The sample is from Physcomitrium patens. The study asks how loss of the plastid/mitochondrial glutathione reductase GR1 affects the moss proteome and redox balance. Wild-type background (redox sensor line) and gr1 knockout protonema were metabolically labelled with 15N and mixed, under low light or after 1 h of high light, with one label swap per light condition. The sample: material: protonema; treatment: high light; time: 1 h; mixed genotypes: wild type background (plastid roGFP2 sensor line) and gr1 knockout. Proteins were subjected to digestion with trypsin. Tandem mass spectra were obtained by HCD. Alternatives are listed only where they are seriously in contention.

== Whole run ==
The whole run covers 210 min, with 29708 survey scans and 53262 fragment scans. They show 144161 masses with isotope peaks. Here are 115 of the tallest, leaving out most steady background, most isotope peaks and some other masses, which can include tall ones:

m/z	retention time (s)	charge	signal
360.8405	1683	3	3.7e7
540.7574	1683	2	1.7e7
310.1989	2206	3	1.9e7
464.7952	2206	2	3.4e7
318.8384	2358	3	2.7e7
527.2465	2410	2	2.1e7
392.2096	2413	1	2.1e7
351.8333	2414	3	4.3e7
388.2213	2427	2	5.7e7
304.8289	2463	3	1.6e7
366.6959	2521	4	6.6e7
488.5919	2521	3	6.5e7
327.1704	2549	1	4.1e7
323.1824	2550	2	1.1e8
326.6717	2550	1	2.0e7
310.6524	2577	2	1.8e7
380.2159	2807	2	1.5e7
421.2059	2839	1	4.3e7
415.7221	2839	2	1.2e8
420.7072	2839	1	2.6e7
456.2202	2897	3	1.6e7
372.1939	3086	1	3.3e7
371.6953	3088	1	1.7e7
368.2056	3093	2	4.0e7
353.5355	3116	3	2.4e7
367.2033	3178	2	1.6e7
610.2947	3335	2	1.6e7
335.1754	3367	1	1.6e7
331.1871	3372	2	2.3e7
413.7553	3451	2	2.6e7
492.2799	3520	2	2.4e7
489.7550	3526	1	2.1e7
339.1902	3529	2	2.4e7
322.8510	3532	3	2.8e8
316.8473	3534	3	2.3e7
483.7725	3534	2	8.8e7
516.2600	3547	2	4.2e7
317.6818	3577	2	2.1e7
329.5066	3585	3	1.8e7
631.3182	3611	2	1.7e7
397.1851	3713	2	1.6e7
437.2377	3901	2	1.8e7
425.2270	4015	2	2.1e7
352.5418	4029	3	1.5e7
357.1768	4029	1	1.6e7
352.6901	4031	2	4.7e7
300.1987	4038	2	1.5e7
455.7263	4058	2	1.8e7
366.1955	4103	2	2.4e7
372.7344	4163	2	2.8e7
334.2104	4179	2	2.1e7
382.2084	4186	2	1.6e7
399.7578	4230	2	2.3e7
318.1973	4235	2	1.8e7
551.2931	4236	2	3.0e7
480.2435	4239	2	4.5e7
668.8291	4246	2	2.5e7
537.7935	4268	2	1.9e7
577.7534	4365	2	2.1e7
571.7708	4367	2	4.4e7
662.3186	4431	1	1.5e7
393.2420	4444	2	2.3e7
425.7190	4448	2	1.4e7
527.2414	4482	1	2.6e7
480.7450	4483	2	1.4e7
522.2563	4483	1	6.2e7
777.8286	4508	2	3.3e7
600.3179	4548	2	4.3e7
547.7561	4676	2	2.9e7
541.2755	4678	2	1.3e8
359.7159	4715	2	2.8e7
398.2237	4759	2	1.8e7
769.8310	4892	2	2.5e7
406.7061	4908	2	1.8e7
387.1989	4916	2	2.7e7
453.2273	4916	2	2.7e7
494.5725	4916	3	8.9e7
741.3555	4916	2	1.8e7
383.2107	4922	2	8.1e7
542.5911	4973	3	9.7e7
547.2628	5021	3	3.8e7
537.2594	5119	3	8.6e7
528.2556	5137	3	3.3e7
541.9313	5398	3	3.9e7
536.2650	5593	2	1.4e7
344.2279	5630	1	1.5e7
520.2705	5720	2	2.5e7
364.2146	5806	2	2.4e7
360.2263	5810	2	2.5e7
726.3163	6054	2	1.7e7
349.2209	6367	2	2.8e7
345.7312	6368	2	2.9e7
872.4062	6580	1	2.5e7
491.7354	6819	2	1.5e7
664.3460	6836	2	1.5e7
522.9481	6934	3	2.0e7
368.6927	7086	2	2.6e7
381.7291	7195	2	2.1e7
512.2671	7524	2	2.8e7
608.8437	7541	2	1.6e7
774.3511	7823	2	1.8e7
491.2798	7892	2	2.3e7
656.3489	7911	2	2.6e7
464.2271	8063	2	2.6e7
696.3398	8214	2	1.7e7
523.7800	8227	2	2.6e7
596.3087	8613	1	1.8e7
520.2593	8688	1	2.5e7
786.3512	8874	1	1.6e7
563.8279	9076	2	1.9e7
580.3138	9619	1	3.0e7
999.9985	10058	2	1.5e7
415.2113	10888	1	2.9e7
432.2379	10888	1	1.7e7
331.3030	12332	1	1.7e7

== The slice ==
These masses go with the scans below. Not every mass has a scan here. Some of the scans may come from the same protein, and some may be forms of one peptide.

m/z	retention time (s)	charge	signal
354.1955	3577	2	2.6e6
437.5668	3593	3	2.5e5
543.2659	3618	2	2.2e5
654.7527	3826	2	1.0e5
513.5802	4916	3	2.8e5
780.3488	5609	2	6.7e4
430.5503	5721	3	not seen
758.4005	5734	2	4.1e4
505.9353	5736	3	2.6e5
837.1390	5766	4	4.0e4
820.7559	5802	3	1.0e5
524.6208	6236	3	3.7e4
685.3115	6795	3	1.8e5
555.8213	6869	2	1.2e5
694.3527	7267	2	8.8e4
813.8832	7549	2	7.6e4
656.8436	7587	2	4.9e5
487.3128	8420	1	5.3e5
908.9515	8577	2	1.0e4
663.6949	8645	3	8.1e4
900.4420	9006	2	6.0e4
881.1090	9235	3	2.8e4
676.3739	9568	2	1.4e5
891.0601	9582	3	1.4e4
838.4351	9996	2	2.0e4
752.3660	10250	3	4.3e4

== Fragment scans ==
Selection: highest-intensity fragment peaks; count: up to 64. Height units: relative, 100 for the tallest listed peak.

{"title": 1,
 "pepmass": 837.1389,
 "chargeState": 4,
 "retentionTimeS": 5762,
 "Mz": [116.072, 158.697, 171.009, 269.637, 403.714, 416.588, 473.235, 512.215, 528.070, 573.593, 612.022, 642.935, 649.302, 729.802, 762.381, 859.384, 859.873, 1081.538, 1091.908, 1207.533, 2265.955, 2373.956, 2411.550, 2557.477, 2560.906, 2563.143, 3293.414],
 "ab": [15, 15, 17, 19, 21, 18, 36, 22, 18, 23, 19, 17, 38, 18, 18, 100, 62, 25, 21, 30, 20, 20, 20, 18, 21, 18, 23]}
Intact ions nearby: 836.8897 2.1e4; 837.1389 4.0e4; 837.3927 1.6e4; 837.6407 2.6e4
Assignments: y4 (473.235), y16 2+ (859.384), b7 2+ (403.714), b10 (1081.538), internal PPMGE (512.215)
Proposed peptides:
1. RPPQQQASSTPSSFGAPPMGEPSEPDAHPDNK selected as M+1, probability 0.60
From: GRAM domain-containing protein (LOC112274821, A0A2K1IMD1), if the peptide is right

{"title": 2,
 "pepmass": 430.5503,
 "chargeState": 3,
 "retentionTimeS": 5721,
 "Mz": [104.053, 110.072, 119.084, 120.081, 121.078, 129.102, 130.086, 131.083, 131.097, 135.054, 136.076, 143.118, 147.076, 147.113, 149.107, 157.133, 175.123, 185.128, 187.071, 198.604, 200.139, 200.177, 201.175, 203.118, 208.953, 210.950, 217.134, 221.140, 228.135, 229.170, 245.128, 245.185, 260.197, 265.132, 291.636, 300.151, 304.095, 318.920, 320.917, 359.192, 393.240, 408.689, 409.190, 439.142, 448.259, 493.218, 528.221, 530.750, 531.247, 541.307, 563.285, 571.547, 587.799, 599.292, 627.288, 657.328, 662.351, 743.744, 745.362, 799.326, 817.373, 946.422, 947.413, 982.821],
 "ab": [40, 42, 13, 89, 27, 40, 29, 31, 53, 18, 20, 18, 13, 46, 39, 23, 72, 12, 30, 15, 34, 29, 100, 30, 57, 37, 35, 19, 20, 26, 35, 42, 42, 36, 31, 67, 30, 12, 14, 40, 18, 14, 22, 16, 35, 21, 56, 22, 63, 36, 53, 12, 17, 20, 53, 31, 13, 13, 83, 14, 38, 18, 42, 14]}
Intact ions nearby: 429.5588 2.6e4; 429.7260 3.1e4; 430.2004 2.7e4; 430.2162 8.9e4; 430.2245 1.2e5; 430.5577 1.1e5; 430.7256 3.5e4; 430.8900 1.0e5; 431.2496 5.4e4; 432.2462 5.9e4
Assignments: y1 (147.113), y2 (260.197), y4 (448.259), y5 (563.285), y6 (662.351), b5 (528.221), b6 (627.288), y1-H2O (129.102), y1-NH3 (130.086), a6 (599.292), internal DGM (304.095), imm M (104.053), imm H (110.072), imm F (120.081)
Proposed peptides:
1. FGHGEVVDGMLK selected as M+1, probability 0.99
From: Acetyl-CoA C-acetyltransferase (LOC112281670, A0A7I4DJY1)

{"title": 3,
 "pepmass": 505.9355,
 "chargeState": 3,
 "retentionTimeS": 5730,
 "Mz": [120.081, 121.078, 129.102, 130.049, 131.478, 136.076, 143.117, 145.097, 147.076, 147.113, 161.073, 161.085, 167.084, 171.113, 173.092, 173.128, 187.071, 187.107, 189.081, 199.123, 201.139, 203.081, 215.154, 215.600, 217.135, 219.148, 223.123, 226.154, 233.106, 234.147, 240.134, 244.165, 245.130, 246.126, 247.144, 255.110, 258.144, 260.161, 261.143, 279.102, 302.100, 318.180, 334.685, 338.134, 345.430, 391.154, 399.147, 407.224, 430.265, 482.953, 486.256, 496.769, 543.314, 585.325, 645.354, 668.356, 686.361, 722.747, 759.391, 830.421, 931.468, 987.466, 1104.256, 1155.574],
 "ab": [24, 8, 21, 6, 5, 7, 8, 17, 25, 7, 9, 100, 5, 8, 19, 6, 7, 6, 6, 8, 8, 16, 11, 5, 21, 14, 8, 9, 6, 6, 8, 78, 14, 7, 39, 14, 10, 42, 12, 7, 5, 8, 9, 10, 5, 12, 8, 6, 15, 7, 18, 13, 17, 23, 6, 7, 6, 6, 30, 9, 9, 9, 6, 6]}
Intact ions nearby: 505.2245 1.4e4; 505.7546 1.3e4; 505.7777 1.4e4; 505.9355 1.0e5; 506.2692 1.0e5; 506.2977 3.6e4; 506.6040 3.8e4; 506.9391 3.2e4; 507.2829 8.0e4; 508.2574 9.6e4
Assignments: y1 (147.113), y2 (244.165), y4 (430.265), y7 (759.391), y8 (830.421), y9 (931.468), b2 (258.144), b4 (486.256), b5 (585.325), b6 (686.361), b9 (987.466), y1-H2O (129.102), y2-H2O (226.154), b2-H2O (240.134), b6-H2O (668.356), b6-H2O 2+ (334.685), b11-H2O (1155.574), internal ADD (302.100)
Proposed peptides:
1. KEDLVTADDVSVPK, probability 0.99
From: Calnexin (LOC112290630, A0A2K1JLV1)

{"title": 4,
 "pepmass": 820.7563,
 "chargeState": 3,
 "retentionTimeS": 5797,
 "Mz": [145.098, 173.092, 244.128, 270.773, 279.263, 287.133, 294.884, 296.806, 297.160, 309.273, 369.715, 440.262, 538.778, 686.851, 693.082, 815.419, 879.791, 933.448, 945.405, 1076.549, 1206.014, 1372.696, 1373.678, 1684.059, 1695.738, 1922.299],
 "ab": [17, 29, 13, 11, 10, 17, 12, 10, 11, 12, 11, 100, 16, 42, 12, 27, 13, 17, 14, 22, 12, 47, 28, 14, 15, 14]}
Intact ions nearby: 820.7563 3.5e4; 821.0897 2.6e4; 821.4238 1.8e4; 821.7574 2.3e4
Assignments: y4 (440.262), y10 (1076.549), y10 2+ (538.778), y13 (1372.696), y13 2+ (686.851), y16 2+ (815.419), b2 (173.092), b3 (244.128), a2 (145.098)
Proposed peptides:
1. TAATQTTGVASVPQAPVHTSDPAPR, probability 0.90
From: GRAM domain-containing protein (LOC112274821, A0A2K1IMD1)

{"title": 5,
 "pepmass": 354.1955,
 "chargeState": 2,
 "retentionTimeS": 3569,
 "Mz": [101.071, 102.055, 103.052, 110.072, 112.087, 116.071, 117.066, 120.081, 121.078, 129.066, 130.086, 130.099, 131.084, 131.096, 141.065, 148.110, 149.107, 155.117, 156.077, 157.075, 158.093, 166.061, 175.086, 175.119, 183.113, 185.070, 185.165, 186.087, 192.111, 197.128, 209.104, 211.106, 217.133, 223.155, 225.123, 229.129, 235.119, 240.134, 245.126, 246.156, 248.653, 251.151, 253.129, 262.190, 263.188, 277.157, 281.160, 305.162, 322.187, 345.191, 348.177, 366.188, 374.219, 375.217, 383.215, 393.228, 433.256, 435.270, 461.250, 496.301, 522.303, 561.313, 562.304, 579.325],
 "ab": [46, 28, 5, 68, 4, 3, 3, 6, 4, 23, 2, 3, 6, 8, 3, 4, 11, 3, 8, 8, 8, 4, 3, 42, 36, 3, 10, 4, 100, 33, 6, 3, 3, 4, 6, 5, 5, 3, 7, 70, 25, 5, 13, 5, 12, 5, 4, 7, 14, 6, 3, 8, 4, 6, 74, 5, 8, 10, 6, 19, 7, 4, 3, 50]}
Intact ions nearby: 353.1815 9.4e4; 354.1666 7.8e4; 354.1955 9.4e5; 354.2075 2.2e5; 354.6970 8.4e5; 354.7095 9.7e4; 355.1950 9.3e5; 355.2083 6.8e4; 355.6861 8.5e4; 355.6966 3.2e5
Assignments: y1 (175.119), y2 (322.187), y3 (435.270), y4 (522.303), y5 (579.325), b2 (129.066), b3 (186.087), y2-NH3 (305.162), y5-H2O (561.313), y5-NH3 (562.304), y5-H2O 2+ (281.160), a2 (101.071), a3 (158.093), p-H2O 2+ (345.191), imm R-NH3 (112.087), imm F (120.081)
Proposed peptides:
1. GAGSIFR, probability 0.99
From: Ribosomal protein L2 C-terminal domain-containing protein (LOC112281687, A0A7I4AR25)

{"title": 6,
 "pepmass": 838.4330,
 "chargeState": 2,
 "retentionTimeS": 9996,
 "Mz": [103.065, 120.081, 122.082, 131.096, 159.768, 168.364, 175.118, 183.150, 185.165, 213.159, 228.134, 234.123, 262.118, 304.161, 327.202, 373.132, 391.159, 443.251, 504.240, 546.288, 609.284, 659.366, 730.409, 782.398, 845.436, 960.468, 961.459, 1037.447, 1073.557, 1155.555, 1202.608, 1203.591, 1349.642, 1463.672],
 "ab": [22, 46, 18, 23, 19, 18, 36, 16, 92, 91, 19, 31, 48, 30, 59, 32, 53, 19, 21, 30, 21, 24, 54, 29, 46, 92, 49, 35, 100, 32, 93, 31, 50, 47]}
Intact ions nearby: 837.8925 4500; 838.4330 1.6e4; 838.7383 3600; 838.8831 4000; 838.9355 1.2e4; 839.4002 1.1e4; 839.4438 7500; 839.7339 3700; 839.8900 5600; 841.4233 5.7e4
Assignments: y1 (175.118), y2 (304.161), y4 (546.288), y5 (659.366), y6 (730.409), y7 (845.436), y8 (960.468), b2 (213.159), b3 (327.202), a2 (185.165), internal LN (228.134), internal NF-CO (234.123), internal NF (262.118), internal NFE (391.159), imm F (120.081)
Proposed peptides:
1. VLNFEIDDAILEER, probability 0.99
From: adenylate kinase (LOC112275717, A9RQJ3)

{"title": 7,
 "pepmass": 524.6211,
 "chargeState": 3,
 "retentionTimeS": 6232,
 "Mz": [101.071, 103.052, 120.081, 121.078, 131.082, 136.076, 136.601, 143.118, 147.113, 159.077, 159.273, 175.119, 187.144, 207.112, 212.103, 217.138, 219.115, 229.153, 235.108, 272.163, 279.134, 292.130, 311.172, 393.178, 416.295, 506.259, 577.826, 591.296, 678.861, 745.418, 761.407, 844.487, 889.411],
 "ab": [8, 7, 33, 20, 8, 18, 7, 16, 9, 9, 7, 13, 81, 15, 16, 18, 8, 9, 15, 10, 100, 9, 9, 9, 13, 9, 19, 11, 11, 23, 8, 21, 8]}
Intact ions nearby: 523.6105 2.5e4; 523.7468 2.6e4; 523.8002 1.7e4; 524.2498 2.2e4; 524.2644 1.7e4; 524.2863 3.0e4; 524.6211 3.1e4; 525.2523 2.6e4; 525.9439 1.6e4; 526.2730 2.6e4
Assignments: y1 (147.113), y3 (416.295), y6 (745.418), y7 (844.487), y10 2+ (577.826), y12 2+ (678.861), a2 (187.144), internal PNV (311.172)
Proposed peptides:
1. TLDSPNVVAEEIRK selected as M+1, probability 0.90
From: adenylate kinase (LOC112275717, A9RQJ3)

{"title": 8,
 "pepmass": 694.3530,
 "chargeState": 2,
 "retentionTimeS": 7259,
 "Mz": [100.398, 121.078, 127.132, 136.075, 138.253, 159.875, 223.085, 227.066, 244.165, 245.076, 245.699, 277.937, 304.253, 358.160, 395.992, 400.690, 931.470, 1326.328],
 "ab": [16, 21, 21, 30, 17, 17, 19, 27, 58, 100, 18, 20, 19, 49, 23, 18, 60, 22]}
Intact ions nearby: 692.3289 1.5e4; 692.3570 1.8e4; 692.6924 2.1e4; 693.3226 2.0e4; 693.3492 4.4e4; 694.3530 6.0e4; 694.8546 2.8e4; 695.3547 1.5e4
Relative to scan 3, this peptide measures about 128.09 Da lighter. Shared peaks include scan 3's y2 and y9. Moved by the same mass: scan 3's b4 to 358.160 (b3 here).
Assignments: y2 (244.165), y9 (931.470), b2 (245.076), b3 (358.160), b2-H2O (227.066)
Proposed peptides:
1. EDLVTADDVSVPK, probability 0.90
From: Calnexin (LOC112290630, A0A2K1JLV1)

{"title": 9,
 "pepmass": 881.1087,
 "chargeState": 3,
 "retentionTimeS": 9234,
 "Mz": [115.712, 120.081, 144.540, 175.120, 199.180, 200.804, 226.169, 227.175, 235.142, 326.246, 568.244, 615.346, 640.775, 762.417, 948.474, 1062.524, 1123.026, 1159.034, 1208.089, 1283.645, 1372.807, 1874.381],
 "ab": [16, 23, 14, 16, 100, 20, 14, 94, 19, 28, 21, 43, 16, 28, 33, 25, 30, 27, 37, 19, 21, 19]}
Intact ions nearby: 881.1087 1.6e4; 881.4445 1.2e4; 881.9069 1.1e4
Assignments: y1 (175.120), y5 (615.346), y6 (762.417), y8 (948.474), y9 (1062.524), y19 2+ (1123.026), y21 2+ (1208.089), b2 (227.175), b3 (326.246), a2 (199.180), imm F (120.081)
Proposed peptides:
1. ILVAGSNTHQFYTFNGEFPTELR, probability 0.90
From: Galactose oxidase-like Early set domain-containing protein (LOC112287745, A9S9F5)

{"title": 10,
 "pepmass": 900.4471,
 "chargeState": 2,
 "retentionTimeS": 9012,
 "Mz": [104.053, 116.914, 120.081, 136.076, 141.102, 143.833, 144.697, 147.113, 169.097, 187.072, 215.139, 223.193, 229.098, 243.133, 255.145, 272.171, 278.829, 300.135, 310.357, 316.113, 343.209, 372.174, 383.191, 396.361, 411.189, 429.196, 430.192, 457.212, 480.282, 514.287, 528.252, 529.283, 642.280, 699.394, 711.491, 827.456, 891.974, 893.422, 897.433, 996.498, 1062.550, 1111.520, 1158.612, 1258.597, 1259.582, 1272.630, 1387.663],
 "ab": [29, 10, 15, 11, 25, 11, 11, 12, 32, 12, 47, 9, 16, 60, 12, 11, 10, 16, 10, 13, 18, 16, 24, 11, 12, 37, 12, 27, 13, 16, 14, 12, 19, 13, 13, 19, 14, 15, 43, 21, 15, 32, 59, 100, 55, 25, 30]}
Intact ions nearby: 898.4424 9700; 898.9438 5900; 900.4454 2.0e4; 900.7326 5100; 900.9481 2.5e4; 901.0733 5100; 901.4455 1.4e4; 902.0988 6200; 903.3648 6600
Assignments: y2 (272.171), y3 (343.209), y4 (529.283), y6 (699.394), y7 (827.456), y10 (1158.612), y11 (1272.630), y12 (1387.663), b2 (169.097), b3 (300.135), b5 (528.252), b6 (642.280), y2-NH3 (255.145), a2 (141.102), internal PMID (457.212), imm M (104.053), imm Y (136.076)
Proposed peptides:
1. APMIDNPAYQGIWAPR, probability 0.99
From: Calnexin (LOC112290630, A0A2K1JLV1)
Probably mixed in: IEEGIFDVSNESYGIK, 2+, precursor 900.44. Ions: y1 (147.113), b2 (243.133), b3 (372.174), b4 (429.196), y4 (480.282), y8 (897.433), y9 (996.498), y10 (1111.520), y11 (1258.597)

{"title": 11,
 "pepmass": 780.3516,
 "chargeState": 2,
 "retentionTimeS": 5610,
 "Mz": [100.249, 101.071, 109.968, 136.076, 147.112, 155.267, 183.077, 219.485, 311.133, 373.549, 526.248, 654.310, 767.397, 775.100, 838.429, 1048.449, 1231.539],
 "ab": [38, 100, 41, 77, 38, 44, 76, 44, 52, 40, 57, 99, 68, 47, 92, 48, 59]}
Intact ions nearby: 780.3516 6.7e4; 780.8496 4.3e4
Assignments: y1 (147.112), y4 (526.248), y5 (654.310), y6 (767.397), y7 (838.429), y10 (1231.539), b2-H2O (183.077), b3-H2O (311.133), imm Q (101.071), imm Y (136.076)
Proposed peptides:
1. EAQDDYAIQSYEK, probability 0.99
From: Acetyl-CoA C-acetyltransferase (LOC112281670, A0A7I4DJY1)

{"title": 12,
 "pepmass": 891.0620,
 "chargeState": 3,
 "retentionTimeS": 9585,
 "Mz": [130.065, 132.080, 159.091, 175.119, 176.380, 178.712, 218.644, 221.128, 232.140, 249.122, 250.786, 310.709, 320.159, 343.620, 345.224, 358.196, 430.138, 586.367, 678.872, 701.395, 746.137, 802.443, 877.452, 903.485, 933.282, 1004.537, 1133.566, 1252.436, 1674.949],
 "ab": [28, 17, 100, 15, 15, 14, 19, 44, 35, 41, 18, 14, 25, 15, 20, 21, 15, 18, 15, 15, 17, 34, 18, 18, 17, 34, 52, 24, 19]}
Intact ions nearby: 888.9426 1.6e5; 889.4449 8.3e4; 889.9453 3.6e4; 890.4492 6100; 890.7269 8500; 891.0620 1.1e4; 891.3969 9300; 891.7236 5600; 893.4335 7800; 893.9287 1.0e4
Assignments: y1 (175.119), y2 (232.140), y3 (345.224), y5 (586.367), y6 (701.395), y7 (802.443), y8 (903.485), y9 (1004.537), y10 (1133.566), b2 (249.122), b3 (320.159), b12 (1252.436), a2 (221.128), internal PC[Carbamidomethyl]GD (430.138), imm W (159.091)
Proposed peptides:
1. TFAPC[Carbamidomethyl]GDNGGC[Carbamidomethyl]DWVETTTDLQLGR selected as M+1, probability 0.98
From: Galactose oxidase-like Early set domain-containing protein (LOC112287745, A9S9F5)

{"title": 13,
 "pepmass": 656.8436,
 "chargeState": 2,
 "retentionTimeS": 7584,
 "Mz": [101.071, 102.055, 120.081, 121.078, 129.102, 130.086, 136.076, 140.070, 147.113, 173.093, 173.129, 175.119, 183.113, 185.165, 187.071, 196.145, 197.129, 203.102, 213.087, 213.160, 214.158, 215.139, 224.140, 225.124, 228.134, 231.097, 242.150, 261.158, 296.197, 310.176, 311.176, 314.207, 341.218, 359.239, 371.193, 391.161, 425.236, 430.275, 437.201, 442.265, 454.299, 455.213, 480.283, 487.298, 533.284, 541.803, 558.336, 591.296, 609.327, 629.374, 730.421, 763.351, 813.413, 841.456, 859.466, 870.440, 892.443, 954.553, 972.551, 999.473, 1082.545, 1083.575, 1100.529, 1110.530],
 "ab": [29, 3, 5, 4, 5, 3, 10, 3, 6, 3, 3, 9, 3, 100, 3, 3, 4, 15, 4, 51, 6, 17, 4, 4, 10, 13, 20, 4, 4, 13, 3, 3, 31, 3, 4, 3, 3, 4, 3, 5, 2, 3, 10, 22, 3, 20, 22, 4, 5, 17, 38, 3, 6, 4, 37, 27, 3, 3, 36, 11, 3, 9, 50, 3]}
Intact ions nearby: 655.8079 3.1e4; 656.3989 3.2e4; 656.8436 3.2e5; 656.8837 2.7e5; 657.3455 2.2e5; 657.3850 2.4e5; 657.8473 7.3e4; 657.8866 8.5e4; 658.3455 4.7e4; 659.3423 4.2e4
Assignments: y1 (147.113), y2 (310.176), y4 (480.283), y5 (609.327), y7 (813.413), y8 (870.440), y9 (999.473), y10 (1100.529), b2 (213.160), b3 (314.207), y1-H2O (129.102), y1-NH3 (130.086), y11-H2O 2+ (591.296), b3-H2O (296.197), b4-H2O (425.236), a2 (185.165), internal EG (187.071), internal TE-CO (203.102), internal TE-H2O (213.087), internal TE (231.097), internal EGGF (391.161), imm E (102.055), imm F (120.081), imm Y (136.076)
Proposed peptides:
1. LVTEGGFEGIYK, probability 0.99
From: GRAM domain-containing protein (LOC112274821, A0A2K1IMD1)
Probably mixed in: VLQLETAAGAAIR, 2+, precursor 656.88. Ions: y1 (175.119), b3 (341.218), y3 (359.239), y4 (430.275), b4 (454.299), y5 (487.298), y6 (558.336), y7 (629.374), y8 (730.421), y9 (859.466), y10 (972.551)

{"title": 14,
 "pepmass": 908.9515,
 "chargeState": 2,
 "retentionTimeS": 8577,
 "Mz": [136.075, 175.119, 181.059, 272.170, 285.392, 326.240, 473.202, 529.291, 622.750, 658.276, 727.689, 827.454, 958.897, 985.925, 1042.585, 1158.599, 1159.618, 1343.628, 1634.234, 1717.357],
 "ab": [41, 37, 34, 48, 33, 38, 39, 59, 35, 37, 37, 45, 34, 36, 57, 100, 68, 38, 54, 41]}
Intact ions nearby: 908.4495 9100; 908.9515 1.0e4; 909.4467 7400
Assignments: y1 (175.119), y2 (272.170), y4 (529.291), y7 (827.454), y10 (1158.599), b6 (658.276), internal PM[Oxidation]ID (473.202), imm Y (136.075)
Proposed peptides:
1. APM[Oxidation]IDNPAYQGIWAPR selected as M+1, probability 0.80
From: Calnexin (LOC112290630, A0A2K1JLV1), if the peptide is right

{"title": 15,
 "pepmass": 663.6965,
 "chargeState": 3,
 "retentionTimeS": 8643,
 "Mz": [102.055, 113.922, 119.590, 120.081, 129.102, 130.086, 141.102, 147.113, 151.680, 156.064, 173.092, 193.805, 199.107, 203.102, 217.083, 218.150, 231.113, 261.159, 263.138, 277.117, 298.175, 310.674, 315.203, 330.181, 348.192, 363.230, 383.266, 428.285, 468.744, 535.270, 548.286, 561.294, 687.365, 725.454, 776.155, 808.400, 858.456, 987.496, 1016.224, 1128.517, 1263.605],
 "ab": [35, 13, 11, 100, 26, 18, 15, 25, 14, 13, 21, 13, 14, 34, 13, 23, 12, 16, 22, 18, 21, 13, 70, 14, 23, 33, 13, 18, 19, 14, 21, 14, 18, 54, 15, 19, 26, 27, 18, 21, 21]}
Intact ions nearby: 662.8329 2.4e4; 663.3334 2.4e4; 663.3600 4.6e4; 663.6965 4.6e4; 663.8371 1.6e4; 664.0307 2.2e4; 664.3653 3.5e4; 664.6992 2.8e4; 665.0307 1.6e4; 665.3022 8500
Assignments: y1 (147.113), y2 (218.150), y3 (315.203), y4 (428.285), y7 (725.454), y7 2+ (363.230), b8 (858.456), b9 (987.496), b11 (1263.605), y1-H2O (129.102), y1-NH3 (130.086), y3-NH3 (298.175), internal TA (173.092), internal PT (199.107), internal SE (217.083), internal EF (277.117), imm E (102.055), imm F (120.081)
Proposed peptides:
1. KTADLLSEEFEPTVIPAK selected as M+1, probability 0.90
From: Calnexin (LOC112290630, A0A2K1JLV1)

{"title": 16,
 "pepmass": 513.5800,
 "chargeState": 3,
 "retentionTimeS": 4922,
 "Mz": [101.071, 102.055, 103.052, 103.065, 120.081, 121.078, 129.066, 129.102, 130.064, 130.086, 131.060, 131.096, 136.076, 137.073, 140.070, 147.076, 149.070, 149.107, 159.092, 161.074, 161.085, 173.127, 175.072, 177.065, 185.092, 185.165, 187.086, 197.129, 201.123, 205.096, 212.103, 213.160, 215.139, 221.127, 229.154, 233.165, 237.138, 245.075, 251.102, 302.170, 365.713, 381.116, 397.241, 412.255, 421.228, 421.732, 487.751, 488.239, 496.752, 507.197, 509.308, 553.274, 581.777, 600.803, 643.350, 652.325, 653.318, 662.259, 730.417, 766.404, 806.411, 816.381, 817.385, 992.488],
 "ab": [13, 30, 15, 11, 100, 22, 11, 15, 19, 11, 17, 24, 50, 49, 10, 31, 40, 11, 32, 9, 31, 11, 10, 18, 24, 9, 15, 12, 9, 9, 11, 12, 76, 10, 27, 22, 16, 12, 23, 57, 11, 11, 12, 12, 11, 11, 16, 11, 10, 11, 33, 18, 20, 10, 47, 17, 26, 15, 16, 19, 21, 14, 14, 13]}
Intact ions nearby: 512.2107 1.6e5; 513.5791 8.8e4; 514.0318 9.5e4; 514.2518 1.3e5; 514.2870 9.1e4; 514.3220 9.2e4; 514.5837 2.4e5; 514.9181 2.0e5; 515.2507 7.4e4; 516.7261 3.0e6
Assignments: y6 (730.417), y6 2+ (365.713), y8 2+ (487.751), y9 2+ (553.274), y10 2+ (581.777), y1-H2O (129.102), y1-NH3 (130.086), y7-H2O 2+ (421.228), b2-H2O (212.103), b6-H2O (662.259), a1 (101.071), imm E (102.055), imm F (120.081), y7-H2O 2+ isotope (421.732)
Proposed peptides:
1. QTFGMDEGEQLRK, probability 0.90
From: GRAM domain-containing protein (LOC112274821, A0A2K1IMD1)

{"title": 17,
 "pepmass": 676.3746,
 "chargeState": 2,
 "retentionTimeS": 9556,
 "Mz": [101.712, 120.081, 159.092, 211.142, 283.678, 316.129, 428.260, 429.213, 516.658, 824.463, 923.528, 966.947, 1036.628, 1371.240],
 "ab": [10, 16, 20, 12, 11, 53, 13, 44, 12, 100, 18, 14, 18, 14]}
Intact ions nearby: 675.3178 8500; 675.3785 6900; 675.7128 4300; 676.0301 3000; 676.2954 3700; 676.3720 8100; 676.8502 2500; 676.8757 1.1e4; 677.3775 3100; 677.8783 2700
Assignments: y8 (824.463), y9 (923.528), b2 (316.129), b3 (429.213), internal IP (211.142), imm W (159.092)
Proposed peptides:
1. WEIVPVEIPGGR, probability 0.90
From: Acetyl-CoA C-acetyltransferase (LOC112281670, A0A7I4DJY1)

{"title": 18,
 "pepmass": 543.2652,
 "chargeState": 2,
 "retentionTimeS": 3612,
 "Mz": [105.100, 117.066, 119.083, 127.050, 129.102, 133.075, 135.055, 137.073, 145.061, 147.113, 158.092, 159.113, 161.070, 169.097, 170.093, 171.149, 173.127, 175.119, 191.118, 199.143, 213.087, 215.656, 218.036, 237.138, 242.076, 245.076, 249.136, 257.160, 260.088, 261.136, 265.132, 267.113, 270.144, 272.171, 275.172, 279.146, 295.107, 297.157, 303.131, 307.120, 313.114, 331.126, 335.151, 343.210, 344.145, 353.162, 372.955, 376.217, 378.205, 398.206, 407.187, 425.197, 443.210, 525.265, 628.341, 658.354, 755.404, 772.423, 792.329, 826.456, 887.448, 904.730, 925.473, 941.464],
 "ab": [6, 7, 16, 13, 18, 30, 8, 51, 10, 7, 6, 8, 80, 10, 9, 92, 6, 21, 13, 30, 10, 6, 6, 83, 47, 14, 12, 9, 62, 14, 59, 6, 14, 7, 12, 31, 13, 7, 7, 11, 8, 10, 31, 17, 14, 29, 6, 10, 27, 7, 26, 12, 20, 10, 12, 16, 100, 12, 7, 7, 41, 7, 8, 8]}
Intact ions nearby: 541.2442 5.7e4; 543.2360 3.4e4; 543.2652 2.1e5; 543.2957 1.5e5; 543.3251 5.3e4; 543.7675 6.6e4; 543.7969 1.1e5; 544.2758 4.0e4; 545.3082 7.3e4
Assignments: y1 (175.119), y2 (272.171), y3 (343.210), y6 (658.354), y7 (755.404), y7 2+ (378.205), y9 (941.464), b2 (145.061), b3 (260.088), b4 (331.126), y1-NH3 (158.092), b2-H2O (127.050), b3-H2O (242.076), b4-H2O (313.114), a2 (117.066), a4 (303.131)
Proposed peptides:
1. GSDAPDSIAPR, probability 0.99
From: Acetyl-CoA C-acetyltransferase (LOC112281670, A0A7I4DJY1)
Probably mixed in: VVDEVPATAGK, 2+, precursor 543.29. Ions: y1 (147.113), b2 (199.143), y3 (275.172), y4 (376.217), y8 (772.423), y9 (887.448)

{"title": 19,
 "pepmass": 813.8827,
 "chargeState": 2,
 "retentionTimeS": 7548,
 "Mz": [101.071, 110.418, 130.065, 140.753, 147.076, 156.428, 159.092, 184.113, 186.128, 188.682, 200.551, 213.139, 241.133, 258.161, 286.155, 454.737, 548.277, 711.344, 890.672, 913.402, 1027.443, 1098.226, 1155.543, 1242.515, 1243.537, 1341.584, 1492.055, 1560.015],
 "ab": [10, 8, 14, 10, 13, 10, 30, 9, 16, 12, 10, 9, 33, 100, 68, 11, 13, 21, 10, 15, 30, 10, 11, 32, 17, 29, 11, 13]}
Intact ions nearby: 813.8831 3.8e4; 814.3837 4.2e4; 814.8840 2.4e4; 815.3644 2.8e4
Assignments: y5 (548.277), y6 (711.344), y8 (913.402), y9 (1027.443), y11 (1242.515), y12 (1341.584), b2 (286.155), a2 (258.161), imm Q (101.071), imm W (159.092)
Proposed peptides:
1. WVVSQNSDYGGTWK, probability 0.90
From: Calnexin (LOC112290630, A0A2K1JLV1)

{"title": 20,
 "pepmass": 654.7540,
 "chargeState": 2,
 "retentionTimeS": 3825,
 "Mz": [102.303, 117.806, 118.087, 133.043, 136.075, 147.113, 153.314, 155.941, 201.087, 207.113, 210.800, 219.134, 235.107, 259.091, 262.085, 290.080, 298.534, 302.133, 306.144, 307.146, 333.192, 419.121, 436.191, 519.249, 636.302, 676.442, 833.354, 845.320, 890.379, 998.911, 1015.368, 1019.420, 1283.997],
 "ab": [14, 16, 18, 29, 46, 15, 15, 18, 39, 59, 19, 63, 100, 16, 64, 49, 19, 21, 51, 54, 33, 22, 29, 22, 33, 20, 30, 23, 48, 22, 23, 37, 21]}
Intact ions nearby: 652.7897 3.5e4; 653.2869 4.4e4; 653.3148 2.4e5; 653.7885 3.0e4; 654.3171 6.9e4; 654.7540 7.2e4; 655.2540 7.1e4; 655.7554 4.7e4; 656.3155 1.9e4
Assignments: y1 (147.113), y2 (333.192), y4 (519.249), y7 (833.354), y8 (890.379), y9 (1019.420), b2 (290.080), b3 (419.121), a1 (133.043), a2 (262.085)
Proposed peptides:
1. C[Carbamidomethyl]EEGPGC[Carbamidomethyl]GEWK, probability 0.99
From: Calnexin (LOC112290630, A0A2K1JLV1)

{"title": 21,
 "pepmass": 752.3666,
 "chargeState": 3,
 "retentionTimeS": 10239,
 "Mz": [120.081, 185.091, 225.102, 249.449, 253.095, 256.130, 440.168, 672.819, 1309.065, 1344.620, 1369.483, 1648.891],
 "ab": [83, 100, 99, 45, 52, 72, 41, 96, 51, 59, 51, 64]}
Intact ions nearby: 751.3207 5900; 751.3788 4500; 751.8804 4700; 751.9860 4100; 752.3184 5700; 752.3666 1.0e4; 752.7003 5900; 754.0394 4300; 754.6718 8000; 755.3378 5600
Assignments: y11 (1344.620), y11 2+ (672.819), b2 (185.091), b3 (256.130), imm F (120.081)
Proposed peptides:
1. [Acetyl]-AAAAQLEDVPNDSLFHEVMR, probability 0.60
From: adenylate kinase (LOC112275717, A9RQJ3), if the peptide is right

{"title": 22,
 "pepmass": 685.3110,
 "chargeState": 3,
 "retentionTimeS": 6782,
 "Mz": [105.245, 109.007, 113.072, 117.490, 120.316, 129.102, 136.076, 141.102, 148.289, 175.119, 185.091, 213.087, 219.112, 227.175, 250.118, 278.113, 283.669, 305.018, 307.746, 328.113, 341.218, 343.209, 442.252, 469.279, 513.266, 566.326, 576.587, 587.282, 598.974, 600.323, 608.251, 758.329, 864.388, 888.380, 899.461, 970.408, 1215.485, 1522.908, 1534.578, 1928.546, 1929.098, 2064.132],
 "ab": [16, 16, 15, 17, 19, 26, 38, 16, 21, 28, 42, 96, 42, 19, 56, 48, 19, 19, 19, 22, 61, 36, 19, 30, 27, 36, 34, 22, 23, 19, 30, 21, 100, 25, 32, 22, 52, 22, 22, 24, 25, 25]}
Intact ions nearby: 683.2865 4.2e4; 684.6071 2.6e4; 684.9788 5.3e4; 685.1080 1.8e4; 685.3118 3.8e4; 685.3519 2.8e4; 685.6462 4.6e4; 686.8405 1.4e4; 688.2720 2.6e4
Assignments: y1 (175.119), y3 (343.209), y5 (587.282), y7 (888.380), y10 (1215.485), y10 2+ (608.251), y13 2+ (758.329), y15 2+ (864.388), y15 3+ (576.587), y17 2+ (970.408), internal DPD (328.113), internal PDATK (513.266)
Proposed peptides:
1. IPDPDATKPDDWDEDAPR selected as M+1, probability 0.90
From: Calnexin (LOC112290630, A0A2K1JLV1)

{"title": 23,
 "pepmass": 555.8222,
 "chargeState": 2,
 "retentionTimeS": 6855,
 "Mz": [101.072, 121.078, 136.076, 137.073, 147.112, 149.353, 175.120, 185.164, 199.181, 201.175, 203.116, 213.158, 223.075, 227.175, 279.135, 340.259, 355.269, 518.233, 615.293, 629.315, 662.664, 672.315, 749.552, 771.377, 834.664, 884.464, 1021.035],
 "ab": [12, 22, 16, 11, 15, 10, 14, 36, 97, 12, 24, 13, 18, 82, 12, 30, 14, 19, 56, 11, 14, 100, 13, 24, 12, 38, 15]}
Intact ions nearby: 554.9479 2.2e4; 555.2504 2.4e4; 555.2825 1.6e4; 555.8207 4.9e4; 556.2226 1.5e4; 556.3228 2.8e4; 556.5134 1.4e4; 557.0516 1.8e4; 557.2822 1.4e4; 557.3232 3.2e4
Assignments: y1 (147.112), y5 (518.233), y6 (615.293), y7 (672.315), y8 (771.377), y9 (884.464), b2 (227.175), b3 (340.259), a2 (199.181), internal LV-CO (185.164), internal LV (213.158)
Proposed peptides:
1. LILVGPPGC[Carbamidomethyl]GK, probability 0.70
2. IILVGPPGC[Carbamidomethyl]GK, probability 0.25
From: a variant or close relative of adenylate kinase (LOC112275717, A9RQJ3)

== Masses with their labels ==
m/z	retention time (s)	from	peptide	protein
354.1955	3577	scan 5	GAGSIFR	Ribosomal protein L2 C-terminal domain-containing protein (A0A7I4AR25)
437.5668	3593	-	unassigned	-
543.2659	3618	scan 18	GSDAPDSIAPR	Acetyl-CoA C-acetyltransferase (A0A7I4DJY1)
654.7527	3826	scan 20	C[Carbamidomethyl]EEGPGC[Carbamidomethyl]GEWK	Calnexin (A0A2K1JLV1)
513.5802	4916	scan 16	QTFGMDEGEQLRK	GRAM domain-containing protein (A0A2K1IMD1)
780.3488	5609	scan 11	EAQDDYAIQSYEK	Acetyl-CoA C-acetyltransferase (A0A7I4DJY1)
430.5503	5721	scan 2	FGHGEVVDGMLK selected as M+1	Acetyl-CoA C-acetyltransferase (A0A7I4DJY1)
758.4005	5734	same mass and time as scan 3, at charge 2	KEDLVTADDVSVPK	Calnexin (A0A2K1JLV1)
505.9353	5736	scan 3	KEDLVTADDVSVPK	Calnexin (A0A2K1JLV1)
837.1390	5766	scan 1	RPPQQQASSTPSSFGAPPMGEPSEPDAHPDNK selected as M+1 (uncertain)	GRAM domain-containing protein (A0A2K1IMD1), if the peptide is right
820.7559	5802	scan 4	TAATQTTGVASVPQAPVHTSDPAPR	GRAM domain-containing protein (A0A2K1IMD1)
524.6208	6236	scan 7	TLDSPNVVAEEIRK selected as M+1	adenylate kinase (A9RQJ3)
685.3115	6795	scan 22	IPDPDATKPDDWDEDAPR selected as M+1	Calnexin (A0A2K1JLV1)
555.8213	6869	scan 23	LILVGPPGC[Carbamidomethyl]GK (I or L uncertain)	a variant or close relative of adenylate kinase (A9RQJ3)
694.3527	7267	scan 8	EDLVTADDVSVPK	Calnexin (A0A2K1JLV1)
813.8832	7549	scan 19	WVVSQNSDYGGTWK	Calnexin (A0A2K1JLV1)
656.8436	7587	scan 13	LVTEGGFEGIYK	GRAM domain-containing protein (A0A2K1IMD1)
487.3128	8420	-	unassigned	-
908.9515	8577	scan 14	APM[Oxidation]IDNPAYQGIWAPR selected as M+1 (uncertain)	Calnexin (A0A2K1JLV1), if the peptide is right
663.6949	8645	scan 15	KTADLLSEEFEPTVIPAK selected as M+1	Calnexin (A0A2K1JLV1)
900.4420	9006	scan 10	APMIDNPAYQGIWAPR	Calnexin (A0A2K1JLV1)
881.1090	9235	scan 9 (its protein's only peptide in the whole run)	ILVAGSNTHQFYTFNGEFPTELR	Galactose oxidase-like Early set domain-containing protein (A9S9F5) (rests on one peptide)
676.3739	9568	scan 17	WEIVPVEIPGGR	Acetyl-CoA C-acetyltransferase (A0A7I4DJY1)
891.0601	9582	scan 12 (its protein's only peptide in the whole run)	TFAPC[Carbamidomethyl]GDNGGC[Carbamidomethyl]DWVETTTDLQLGR selected as M+1	Galactose oxidase-like Early set domain-containing protein (A9S9F5) (rests on one peptide)
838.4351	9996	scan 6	VLNFEIDDAILEER	adenylate kinase (A9RQJ3)
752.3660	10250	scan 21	[Acetyl]-AAAAQLEDVPNDSLFHEVMR (uncertain)	adenylate kinase (A9RQJ3), if the peptide is right

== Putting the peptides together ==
- Scans 2, 11, 17 and 18: 4 peptides of Acetyl-CoA C-acetyltransferase (LOC112281670, A0A7I4DJY1). These scans cover residues 2-12, 144-155, 183-195 and 207-218 of its 416 residues.
- Scans 3, 8, 10, 15, 19, 20 and 22: 7 peptides of Calnexin (LOC112290630, A0A2K1JLV1). These scans cover residues 44-57, 204-221, 240-257, 307-317, 332-347 and 505-518 of its 548 residues. Scan 14 may belong here too.
- Scans 4, 13 and 16: 3 peptides of GRAM domain-containing protein (LOC112274821, A0A2K1IMD1). These scans cover residues 72-96 and 238-262 of its 433 residues. Scan 1 may belong here too.
- Scans 6, 7 and 23: 3 peptides of adenylate kinase (LOC112275717, A9RQJ3) or of its close relatives. Scan 21 may belong here too.
- Scans 9 and 12: 2 peptides of Galactose oxidase-like Early set domain-containing protein (LOC112287745, A9S9F5). These scans cover residues 141-164 and 399-421 of its 537 residues.